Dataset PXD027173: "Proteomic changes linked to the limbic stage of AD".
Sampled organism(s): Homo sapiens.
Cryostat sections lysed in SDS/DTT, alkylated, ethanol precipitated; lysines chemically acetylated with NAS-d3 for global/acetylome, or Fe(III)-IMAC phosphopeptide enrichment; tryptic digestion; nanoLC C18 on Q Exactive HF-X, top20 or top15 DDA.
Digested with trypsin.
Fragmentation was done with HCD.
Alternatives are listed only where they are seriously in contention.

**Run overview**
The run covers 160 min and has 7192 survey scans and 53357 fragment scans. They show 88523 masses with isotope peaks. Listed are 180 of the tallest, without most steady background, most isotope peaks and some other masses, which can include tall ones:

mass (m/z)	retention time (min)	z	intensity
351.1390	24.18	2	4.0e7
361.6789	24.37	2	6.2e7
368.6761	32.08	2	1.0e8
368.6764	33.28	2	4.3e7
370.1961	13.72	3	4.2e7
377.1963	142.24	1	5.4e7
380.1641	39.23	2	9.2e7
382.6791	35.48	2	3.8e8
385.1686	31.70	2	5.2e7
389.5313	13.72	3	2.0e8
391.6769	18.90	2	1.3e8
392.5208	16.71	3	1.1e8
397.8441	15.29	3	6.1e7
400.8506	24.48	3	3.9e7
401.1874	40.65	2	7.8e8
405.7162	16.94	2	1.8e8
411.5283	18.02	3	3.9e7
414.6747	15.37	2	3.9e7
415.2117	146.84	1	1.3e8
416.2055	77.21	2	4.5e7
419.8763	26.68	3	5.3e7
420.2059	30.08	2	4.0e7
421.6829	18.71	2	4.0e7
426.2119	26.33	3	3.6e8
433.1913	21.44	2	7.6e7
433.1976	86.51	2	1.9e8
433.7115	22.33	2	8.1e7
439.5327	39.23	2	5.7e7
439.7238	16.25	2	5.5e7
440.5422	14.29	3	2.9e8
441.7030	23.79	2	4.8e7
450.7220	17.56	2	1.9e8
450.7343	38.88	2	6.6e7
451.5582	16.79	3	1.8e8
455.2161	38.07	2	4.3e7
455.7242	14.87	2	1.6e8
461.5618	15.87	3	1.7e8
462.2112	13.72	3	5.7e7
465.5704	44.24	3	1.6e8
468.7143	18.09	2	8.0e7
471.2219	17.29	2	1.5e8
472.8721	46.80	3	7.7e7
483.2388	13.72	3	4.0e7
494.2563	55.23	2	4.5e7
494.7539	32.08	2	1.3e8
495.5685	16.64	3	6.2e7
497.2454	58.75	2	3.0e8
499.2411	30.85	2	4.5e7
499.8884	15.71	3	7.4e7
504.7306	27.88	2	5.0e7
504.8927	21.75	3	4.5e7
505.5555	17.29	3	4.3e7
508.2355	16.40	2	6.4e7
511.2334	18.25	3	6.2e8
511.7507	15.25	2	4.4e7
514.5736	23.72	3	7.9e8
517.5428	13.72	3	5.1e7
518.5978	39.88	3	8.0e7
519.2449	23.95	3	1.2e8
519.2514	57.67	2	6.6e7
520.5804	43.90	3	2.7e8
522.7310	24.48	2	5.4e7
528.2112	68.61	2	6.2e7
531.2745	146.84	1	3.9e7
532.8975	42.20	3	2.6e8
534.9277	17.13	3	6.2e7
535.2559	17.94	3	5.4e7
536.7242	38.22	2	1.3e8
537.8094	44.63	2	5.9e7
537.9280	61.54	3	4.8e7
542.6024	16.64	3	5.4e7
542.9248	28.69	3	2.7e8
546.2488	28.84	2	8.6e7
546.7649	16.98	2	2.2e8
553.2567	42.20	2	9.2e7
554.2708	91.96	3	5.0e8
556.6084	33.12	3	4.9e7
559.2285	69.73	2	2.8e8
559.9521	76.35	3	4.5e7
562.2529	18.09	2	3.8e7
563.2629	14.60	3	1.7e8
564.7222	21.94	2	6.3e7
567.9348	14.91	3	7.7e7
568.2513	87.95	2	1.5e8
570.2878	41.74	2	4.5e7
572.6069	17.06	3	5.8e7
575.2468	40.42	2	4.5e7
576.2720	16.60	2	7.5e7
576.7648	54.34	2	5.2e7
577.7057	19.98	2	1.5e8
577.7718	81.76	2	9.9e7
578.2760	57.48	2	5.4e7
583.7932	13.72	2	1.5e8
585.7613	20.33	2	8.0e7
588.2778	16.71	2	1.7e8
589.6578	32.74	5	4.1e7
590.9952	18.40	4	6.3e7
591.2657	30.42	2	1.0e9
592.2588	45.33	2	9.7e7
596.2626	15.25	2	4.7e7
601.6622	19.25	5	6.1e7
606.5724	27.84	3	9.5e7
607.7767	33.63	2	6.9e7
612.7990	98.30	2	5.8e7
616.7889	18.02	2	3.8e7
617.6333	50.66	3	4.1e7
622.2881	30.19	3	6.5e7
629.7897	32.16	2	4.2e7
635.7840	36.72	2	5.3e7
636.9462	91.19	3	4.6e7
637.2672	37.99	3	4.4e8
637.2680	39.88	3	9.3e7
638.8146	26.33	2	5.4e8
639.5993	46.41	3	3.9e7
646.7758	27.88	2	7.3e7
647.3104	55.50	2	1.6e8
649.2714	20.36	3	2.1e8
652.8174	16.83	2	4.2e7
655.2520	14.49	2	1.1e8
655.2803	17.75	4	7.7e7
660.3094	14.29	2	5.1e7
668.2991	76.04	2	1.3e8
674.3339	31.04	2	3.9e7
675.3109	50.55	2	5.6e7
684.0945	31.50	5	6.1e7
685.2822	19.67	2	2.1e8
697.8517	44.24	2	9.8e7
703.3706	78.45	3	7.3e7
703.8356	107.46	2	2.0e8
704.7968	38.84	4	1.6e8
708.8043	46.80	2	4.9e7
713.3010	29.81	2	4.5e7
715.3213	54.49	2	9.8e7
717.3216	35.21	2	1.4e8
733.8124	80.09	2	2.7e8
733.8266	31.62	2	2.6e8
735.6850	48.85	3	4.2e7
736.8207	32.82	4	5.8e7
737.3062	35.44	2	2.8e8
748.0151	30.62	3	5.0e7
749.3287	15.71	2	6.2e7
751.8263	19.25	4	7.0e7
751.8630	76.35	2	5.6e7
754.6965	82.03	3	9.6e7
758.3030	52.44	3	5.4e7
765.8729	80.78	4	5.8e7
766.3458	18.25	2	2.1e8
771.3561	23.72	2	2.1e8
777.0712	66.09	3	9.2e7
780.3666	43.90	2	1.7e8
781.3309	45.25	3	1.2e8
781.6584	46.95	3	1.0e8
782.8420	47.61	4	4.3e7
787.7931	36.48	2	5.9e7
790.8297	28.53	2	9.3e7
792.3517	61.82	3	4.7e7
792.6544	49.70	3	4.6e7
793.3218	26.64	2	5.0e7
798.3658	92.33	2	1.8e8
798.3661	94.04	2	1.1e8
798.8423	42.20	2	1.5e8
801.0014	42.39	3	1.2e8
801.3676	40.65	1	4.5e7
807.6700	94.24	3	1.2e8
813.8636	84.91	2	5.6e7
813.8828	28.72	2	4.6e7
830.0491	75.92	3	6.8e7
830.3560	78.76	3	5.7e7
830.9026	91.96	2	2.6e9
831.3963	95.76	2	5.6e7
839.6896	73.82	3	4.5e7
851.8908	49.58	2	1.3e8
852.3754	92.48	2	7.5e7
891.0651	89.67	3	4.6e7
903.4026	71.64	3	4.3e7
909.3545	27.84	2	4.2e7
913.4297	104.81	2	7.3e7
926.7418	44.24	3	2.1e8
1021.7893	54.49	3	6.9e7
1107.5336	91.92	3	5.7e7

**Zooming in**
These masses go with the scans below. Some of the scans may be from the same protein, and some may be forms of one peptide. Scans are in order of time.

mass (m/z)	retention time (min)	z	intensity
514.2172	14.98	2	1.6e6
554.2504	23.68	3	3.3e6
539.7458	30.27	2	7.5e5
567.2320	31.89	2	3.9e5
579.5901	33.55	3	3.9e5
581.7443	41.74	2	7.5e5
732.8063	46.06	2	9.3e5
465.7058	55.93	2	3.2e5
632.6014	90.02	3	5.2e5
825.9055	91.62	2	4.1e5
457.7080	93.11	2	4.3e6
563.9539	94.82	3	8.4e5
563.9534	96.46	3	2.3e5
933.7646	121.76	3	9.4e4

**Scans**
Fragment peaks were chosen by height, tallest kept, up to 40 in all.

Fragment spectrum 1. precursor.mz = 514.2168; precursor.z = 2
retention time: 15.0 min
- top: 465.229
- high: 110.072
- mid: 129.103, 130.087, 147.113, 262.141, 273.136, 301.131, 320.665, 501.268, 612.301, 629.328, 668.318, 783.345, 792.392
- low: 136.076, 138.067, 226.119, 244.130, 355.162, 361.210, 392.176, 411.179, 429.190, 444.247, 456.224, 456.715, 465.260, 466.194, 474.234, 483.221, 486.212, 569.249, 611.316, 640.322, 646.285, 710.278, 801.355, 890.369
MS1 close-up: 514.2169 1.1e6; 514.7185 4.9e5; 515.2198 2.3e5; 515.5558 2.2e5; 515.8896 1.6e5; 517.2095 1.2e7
Best candidate: HYQGT(+79.97)VDK (prob. 99%)
What each peak is:
imm(H): 110.072
y1-H2O+: 129.103
y1-NH3+: 130.087
imm(Y): 136.076
y1+: 147.113
y2-H2O+: 244.130
y2+: 262.141
a2+: 273.136
b2+: 301.131
y3+: 361.210
b7-H3PO4++: 392.176
b3-H2O+: 411.179
b3+: 429.190
y4-H3PO4+: 444.247
prec-H3PO4++: 465.229
b4+: 486.212
y5-H3PO4+: 501.268
b5-H3PO4+: 569.249
y6-H3PO4+: 629.328
b6-H3PO4+: 668.318
y6-NH3+: 710.278
b7-H3PO4+: 783.345
y7-H3PO4+: 792.392
y7+: 890.369

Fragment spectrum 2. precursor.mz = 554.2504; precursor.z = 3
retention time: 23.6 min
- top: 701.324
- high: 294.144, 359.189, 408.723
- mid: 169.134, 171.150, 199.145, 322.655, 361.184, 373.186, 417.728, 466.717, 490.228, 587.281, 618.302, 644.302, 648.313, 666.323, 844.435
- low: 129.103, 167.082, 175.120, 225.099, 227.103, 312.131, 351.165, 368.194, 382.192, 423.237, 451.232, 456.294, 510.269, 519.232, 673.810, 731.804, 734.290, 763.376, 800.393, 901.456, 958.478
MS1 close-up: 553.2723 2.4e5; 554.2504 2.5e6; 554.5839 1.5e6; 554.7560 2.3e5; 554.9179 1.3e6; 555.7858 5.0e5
Best candidate: VVSHSSS(+79.97)PVGGPEGER (prob. 65%); or VVSHSS(+79.97)SPVGGPEGER (prob. 30%)
The fragments leave the site open.
What each peak is, taking the likeliest candidate:
a2+: 171.150
y1+: 175.120
b2+: 199.145
int SH: 225.099
int PE: 227.103
y5++: 294.144
int SHS: 312.131
y6++: 322.655
y7++: 351.165
y3+: 361.184
b8-H3PO4++: 382.192
b4+: 423.237
y4+: 490.228
b5+: 510.269
y5+: 587.281
y6+: 644.302
b7-H3PO4+: 666.323
y7+: 701.324
y14++: 731.804
b8-H3PO4+: 763.376
y8+: 800.393

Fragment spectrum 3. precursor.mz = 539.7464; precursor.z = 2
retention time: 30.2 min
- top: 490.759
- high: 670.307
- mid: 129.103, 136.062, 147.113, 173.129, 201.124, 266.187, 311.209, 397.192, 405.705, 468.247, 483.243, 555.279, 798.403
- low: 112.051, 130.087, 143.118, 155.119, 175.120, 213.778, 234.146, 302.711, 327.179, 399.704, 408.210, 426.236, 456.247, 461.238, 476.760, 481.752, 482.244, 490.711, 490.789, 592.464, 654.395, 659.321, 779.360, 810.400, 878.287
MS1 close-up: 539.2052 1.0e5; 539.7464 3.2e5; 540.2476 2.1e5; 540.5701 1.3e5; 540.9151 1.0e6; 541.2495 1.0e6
Best candidate: S(+79.97)LKDFSSSK (prob. 99%)
What each peak is:
y1-H2O+: 129.103
y1-NH3+: 130.087
y1+: 147.113
y2+: 234.146
b3-H3PO4+: 311.209
y7++: 399.704
y4+: 408.210
b4-H3PO4+: 426.236
y8++: 456.247
prec-H3PO4++: 490.759
y5+: 555.279
y6+: 670.307
y7+: 798.403

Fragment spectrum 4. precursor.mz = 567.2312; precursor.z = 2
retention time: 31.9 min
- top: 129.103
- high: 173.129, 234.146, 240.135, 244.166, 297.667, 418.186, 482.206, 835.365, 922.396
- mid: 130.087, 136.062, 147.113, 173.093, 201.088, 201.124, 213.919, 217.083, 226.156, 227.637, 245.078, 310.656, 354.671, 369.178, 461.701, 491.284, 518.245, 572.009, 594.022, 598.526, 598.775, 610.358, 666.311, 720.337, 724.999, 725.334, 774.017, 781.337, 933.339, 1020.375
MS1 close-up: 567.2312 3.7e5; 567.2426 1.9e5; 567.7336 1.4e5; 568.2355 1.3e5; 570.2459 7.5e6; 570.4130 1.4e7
Best candidate: LSDS(+79.97)C(+57.02)GSISK (prob. 98%)
What each peak is:
y1-H2O+: 129.103
y1-NH3+: 130.087
y1+: 147.113
a2+: 173.129
b2+: 201.124
y2+: 234.146
y8-H3PO4++: 418.186
y9-H3PO4++: 461.701
y5+: 491.284
prec-H3PO4++: 518.245
y7-H3PO4+: 720.337
y8-H3PO4+: 835.365
y9-H3PO4+: 922.396
y8+: 933.339
y9+: 1020.375

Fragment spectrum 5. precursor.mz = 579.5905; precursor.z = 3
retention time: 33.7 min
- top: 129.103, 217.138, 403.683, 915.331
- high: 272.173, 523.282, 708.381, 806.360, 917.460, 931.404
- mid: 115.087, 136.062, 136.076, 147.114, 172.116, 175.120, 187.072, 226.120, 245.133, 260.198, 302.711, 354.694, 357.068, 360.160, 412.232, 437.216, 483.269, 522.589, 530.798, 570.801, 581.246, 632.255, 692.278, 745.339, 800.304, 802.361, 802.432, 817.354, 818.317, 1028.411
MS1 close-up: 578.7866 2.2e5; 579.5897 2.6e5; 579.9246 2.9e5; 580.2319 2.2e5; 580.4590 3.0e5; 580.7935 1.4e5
Best candidate: SGKEDDLGEPQAAS(+79.97)PR (prob. 99%)
What each peak is:
y1+: 175.120
y2+: 272.173
y7-H3PO4++: 354.694
y7++: 403.683
y4-H3PO4+: 412.232
y5-H3PO4+: 483.269
y5+: 581.246
b6+: 632.255
y6-NH3+: 692.278
y7-H3PO4+: 708.381
b7+: 745.339
b8+: 802.361
y7+: 806.360
b9+: 931.404

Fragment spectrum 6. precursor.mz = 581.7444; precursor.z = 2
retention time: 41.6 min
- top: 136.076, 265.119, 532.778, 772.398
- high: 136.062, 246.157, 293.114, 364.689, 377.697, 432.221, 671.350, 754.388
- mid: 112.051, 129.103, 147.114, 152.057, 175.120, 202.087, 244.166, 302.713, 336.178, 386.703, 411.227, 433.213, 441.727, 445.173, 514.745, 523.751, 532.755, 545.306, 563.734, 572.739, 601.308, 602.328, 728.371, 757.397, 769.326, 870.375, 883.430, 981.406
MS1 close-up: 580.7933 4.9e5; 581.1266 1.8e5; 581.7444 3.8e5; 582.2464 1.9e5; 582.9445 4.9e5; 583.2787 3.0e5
Best candidate: YETS(+79.97)GIGEAR (prob. 99%)
What each peak is:
imm(Y): 136.076
y1+: 175.120
y2+: 246.157
a2+: 265.119
b2+: 293.114
y7-H3PO4++: 336.178
y8-H3PO4++: 386.703
y4+: 432.221
prec-H3PO4++: 532.755
y5+: 545.306
prec-H2O++: 572.739
y6+: 602.328
y7-H3PO4+: 671.350
y7+: 769.326
y8-H3PO4+: 772.398
y8+: 870.375
y9-H2O+: 981.406

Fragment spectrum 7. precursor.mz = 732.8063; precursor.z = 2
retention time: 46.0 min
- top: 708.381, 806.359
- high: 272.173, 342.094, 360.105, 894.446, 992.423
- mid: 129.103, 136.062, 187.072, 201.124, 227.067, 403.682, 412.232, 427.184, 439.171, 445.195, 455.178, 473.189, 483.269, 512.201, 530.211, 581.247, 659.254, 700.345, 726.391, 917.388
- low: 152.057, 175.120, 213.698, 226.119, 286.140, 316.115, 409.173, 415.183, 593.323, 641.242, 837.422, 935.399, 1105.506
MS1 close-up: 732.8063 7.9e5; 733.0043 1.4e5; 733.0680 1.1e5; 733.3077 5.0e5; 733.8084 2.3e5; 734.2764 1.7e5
Compared with scan 5, the neutral mass is about 272.15 Da lighter. The peaks in common include that scan's y1+, y2+, y5+, y7+ and y7++. Shifted by that mass: scan 5's b6+ to 360.105 (b3+ here), b7+ to 473.189 (b4+ here), b8+ to 530.211 (b5+ here), b9+ to 659.254 (b6+ here).
Best candidate: EDDLGEPQAAS(+79.97)PR (prob. 99%)
What each peak is:
y1+: 175.120
int GE: 187.072
int PQ: 226.119
b2-H2O+: 227.067
y2+: 272.173
int DLG: 286.140
b3-H2O+: 342.094
b3+: 360.105
y7++: 403.682
y4-H3PO4+: 412.232
int DLGE: 415.183
y3+: 439.171
a4+: 445.195
b4-H2O+: 455.178
b4+: 473.189
y5-H3PO4+: 483.269
b5-H2O+: 512.201
b5+: 530.211
y5+: 581.247
b6-H2O+: 641.242
b6+: 659.254
y7-H3PO4+: 708.381
y7+: 806.359
y8-H3PO4+: 837.422
y9-H3PO4+: 894.446
y8-H2O+: 917.388
y8+: 935.399
y9+: 992.423
y10+: 1105.506

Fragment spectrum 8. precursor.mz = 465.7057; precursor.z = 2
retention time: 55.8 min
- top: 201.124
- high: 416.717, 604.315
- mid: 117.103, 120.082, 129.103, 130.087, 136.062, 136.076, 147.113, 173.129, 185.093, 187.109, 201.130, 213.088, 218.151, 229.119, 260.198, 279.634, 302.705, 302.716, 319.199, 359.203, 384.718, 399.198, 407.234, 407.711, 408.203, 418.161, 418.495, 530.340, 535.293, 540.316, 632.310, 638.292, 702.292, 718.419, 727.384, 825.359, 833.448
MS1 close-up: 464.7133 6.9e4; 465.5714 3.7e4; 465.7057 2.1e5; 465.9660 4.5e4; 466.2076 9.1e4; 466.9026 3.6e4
Best candidate: DLS(+79.97)QM(+15.99)LK (prob. 95%)
What each peak is:
y1-H2O+: 129.103
y1-NH3+: 130.087
y1+: 147.113
a2+: 201.124
b2+: 229.119
y2+: 260.198
y6-H3PO4++: 359.203
y3+: 407.234
prec-H3PO4++: 416.717
y4+: 535.293
y5-H3PO4+: 604.315
y5-CH4SO+: 638.292
y5+: 702.292

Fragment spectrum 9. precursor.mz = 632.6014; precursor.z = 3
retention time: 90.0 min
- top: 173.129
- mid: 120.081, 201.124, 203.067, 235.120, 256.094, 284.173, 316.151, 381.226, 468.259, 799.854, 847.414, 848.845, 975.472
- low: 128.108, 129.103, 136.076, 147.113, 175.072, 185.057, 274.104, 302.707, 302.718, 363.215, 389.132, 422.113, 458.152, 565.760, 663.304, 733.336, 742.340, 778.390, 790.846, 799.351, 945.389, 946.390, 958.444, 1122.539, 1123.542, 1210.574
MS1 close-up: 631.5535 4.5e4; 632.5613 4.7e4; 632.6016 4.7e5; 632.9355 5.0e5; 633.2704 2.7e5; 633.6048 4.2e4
Best candidate: SLDSADSFQS(+79.97)FYSPHK (prob. 98%)
What each peak is:
imm(F): 120.081
y1-H2O+: 129.103
imm(Y): 136.076
y1+: 147.113
a2+: 173.129
int DS-CO: 175.072
int DS-H2O: 185.057
b2+: 201.124
int DS: 203.067
int PH: 235.120
int DSA-H2O: 256.094
int DSA: 274.104
y2+: 284.173
b3+: 316.151
y3-H2O+: 363.215
y3+: 381.226
int DSAD: 389.132
y4+: 468.259
y6+: 778.390
y14-H3PO4++: 799.351
y7-H3PO4+: 847.414
y7+: 945.389
y8-H3PO4+: 975.472
y9-H3PO4+: 1122.539
y9-H3PO4+ M+1: 1123.542

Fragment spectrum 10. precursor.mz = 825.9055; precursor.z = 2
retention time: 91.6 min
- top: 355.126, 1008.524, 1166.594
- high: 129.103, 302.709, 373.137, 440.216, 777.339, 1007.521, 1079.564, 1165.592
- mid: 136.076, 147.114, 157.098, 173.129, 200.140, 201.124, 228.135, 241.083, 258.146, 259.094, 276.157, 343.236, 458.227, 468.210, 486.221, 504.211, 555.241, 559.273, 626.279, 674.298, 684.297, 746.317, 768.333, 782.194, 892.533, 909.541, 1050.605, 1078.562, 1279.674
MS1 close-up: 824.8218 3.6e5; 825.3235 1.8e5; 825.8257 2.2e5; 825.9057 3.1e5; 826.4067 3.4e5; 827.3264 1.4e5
Best candidate: EENISAPLISSS(+79.97)PVK (prob. 60%); or EENISAPLIS(+79.97)SSPVK (prob. 25%); or EENISAPLISS(+79.97)SPVK (prob. 15%)
The fragments leave the site open.
What each peak is, taking the likeliest candidate:
y1-H2O+: 129.103
y1+: 147.114
b2-H2O+: 241.083
b2+: 259.094
y3+: 343.236
b3-H2O+: 355.126
b3+: 373.137
a4+: 458.227
b4-H2O+: 468.210
b4+: 486.221
b5-H2O+: 555.241
b6-H2O+: 626.279
y6+: 684.297
y9-H3PO4+: 909.541
y9+: 1007.521
y10+: 1078.562
y11+: 1165.592

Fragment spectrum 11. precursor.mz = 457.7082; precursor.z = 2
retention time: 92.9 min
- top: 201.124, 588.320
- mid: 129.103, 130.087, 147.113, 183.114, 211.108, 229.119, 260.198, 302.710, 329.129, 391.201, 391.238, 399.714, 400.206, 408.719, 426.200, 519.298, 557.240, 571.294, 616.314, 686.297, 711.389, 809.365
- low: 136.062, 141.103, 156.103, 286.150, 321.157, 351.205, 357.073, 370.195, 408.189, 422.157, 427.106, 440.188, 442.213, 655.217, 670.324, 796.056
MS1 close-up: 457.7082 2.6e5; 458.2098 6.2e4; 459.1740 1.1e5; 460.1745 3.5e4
Relative to scan 8, the neutral mass is about 16.00 Da lighter. Recurring here: scan 8's b2+, y1+ and y2+. Shifted by that mass: scan 8's y3+ to 391.238, y4+ to 519.298, y5+ to 686.297.
Best candidate: DLS(+79.97)QMLK (prob. 95%)
What each peak is:
y1-H2O+: 129.103
y1-NH3+: 130.087
y1+: 147.113
a2+: 201.124
b2-H2O+: 211.108
b2+: 229.119
y2+: 260.198
y6-H3PO4++: 351.205
y3+: 391.238
prec-H3PO4++: 408.719
b4-H3PO4+: 426.200
int S(+79.97)QM: 427.106
y4+: 519.298
b5-H3PO4+: 557.240
y5-H3PO4+: 588.320
b5+: 655.217
b6-H3PO4+: 670.324
y5+: 686.297

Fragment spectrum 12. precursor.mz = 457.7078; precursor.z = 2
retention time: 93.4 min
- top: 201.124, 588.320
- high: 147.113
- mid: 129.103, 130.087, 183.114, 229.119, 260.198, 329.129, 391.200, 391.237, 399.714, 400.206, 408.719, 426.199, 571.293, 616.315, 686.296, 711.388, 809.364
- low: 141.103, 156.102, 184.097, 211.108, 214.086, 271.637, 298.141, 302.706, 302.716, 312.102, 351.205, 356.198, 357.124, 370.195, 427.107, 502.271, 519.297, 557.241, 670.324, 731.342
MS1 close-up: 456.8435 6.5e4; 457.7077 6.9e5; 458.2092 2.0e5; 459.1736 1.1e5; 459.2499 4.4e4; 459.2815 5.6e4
Same precursor as scan 11. Shared peaks include scan 11's b2+, y1+, y2+, y3+, y4+ and y5+.
Best candidate: DLS(+79.97)QMLK (prob. 95%)
What each peak is:
y1-H2O+: 129.103
y1-NH3+: 130.087
y1+: 147.113
a2+: 201.124
b2-H2O+: 211.108
b2+: 229.119
y2+: 260.198
b3-H3PO4+: 298.141
y6-H3PO4++: 351.205
y3+: 391.237
prec-H3PO4++: 408.719
b4-H3PO4+: 426.199
int S(+79.97)QM: 427.107
y4-NH3+: 502.271
y4+: 519.297
b5-H3PO4+: 557.241
y5-H3PO4+: 588.320
b6-H3PO4+: 670.324
y5+: 686.296

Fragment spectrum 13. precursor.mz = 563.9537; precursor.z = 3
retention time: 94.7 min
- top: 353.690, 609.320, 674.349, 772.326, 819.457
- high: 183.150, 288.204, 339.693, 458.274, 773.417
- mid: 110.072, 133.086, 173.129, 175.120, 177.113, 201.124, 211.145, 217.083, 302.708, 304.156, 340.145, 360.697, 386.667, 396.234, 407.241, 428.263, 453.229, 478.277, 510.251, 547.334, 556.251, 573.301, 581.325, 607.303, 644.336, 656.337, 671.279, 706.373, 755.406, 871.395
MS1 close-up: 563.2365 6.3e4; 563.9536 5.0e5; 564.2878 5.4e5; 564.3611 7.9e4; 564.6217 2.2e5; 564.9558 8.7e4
Best candidate: MAHLGVPIVTDST(+79.97)LR (prob. 65%); or MAHLGVPIVTDS(+79.97)TLR (prob. 30%)
The fragments leave the site open.
What each peak is, taking the likeliest candidate:
imm(H): 110.072
int VT-CO: 173.129
y1+: 175.120
int PI-CO: 183.150
int VT: 201.124
int PI: 211.145
int TD: 217.083
y2+: 288.204
b3+: 340.145
b7++: 353.690
y6++: 386.667
int HLGV: 407.241
b4+: 453.229
y4-H3PO4+: 458.274
b5+: 510.251
y4+: 556.251
y5-H3PO4+: 573.301
a6+: 581.325
b6+: 609.320
y5+: 671.279
y6-H3PO4+: 674.349
b7+: 706.373
y6+: 772.326
y7-H3PO4+: 773.417
b8+: 819.457
y7+: 871.395

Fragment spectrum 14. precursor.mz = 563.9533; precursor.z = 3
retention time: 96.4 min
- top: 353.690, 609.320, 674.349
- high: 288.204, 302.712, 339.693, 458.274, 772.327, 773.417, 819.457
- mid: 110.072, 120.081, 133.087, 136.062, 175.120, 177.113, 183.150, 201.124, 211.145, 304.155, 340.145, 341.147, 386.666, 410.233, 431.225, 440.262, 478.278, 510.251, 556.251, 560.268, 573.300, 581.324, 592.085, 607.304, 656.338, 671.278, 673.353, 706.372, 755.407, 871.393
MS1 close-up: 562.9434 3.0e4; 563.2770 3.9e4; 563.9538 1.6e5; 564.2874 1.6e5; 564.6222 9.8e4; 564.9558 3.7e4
Best candidate: MAHLGVPIVTDST(+79.97)LR (prob. 55%); or MAHLGVPIVTDS(+79.97)TLR (prob. 45%)
The fragments leave the site open.
What each peak is, taking the likeliest candidate:
imm(H): 110.072
y1+: 175.120
int PI-CO: 183.150
int VT: 201.124
int PI: 211.145
y2+: 288.204
b3+: 340.145
b7++: 353.690
y6++: 386.666
b8++: 410.233
y4-H3PO4+: 458.274
b5+: 510.251
y4+: 556.251
y5-H3PO4+: 573.300
a6+: 581.324
b6+: 609.320
y5+: 671.278
y6-H3PO4+: 674.349
b7+: 706.372
y6+: 772.327
y7-H3PO4+: 773.417
b8+: 819.457
y7+: 871.393

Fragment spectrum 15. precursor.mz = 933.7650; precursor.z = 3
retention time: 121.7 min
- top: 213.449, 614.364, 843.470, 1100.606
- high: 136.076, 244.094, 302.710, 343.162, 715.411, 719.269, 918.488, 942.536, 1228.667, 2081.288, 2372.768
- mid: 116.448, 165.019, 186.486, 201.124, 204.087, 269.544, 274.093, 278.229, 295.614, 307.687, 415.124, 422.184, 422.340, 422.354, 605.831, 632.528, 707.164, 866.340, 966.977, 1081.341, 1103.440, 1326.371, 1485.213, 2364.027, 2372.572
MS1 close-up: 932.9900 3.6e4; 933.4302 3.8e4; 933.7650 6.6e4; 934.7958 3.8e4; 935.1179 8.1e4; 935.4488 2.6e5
Best candidate: DQVSC(+57.02)EFPS(+79.97)PETIQGTVQTPVTAAR as its M+1 isotope (prob. 75%); or DQVSC(+57.02)EFPSPET(+79.97)IQGTVQTPVTAAR as its M+1 isotope (prob. 15%)
The fragments leave the site open.
What each peak is, taking the likeliest candidate:
int TV: 201.124
b2+: 244.094
y6++: 307.687
b3+: 343.162
y12-H2O++: 605.831
y6+: 614.364
y7+: 715.411
b6+: 719.269
y8+: 843.470
b7+: 866.340
y9+: 942.536
y18++: 966.977
y11+: 1100.606
y12+: 1228.667
b21-NH3+: 2364.027

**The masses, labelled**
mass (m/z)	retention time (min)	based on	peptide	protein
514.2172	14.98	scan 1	HYQGT(+79.97)VDK	STXBP1
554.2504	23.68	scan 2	VVSHSSS(+79.97)PVGGPEGER (site uncertain)	GPRIN3
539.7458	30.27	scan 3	S(+79.97)LKDFSSSK	STXBP1
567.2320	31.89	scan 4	LSDS(+79.97)C(+57.02)GSISK	GPRIN3
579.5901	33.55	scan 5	SGKEDDLGEPQAAS(+79.97)PR	GPRIN3
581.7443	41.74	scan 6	YETS(+79.97)GIGEAR	STXBP1
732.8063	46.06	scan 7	EDDLGEPQAAS(+79.97)PR	GPRIN3
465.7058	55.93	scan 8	DLS(+79.97)QM(+15.99)LK	STXBP1 (or a close relative)
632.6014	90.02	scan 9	SLDSADSFQS(+79.97)FYSPHK	STXBP1
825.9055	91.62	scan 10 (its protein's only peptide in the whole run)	EENISAPLISSS(+79.97)PVK (site uncertain)	FRMD3 (rests on one peptide)
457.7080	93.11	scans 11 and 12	DLS(+79.97)QMLK	STXBP1 (or a close relative)
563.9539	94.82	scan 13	MAHLGVPIVTDST(+79.97)LR (site uncertain)	STXBP1
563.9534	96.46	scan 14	MAHLGVPIVTDST(+79.97)LR (site uncertain)	STXBP1
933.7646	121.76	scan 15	DQVSC(+57.02)EFPS(+79.97)PETIQGTVQTPVTAAR as its M+1 isotope (site uncertain)	GPRIN3

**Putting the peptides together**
- Scans 1, 3, 6, 8, 9, 11, 12, 13 and 14: 6 peptides of Syntaxin-binding protein 1 (STXBP1, P61764). These scans cover residues 146-161, 266-275, 306-314, 326-332, 357-364 and 443-457 of its 594 residues. 1 of the peptides could also come from a close relative.
- Scans 2, 4, 5, 7 and 15: 5 peptides of G protein-regulated inducer of neurite outgrowth 3 (GPRIN3, Q6ZVF9). These scans cover residues 19-34, 183-223 and 511-520 of its 776 residues.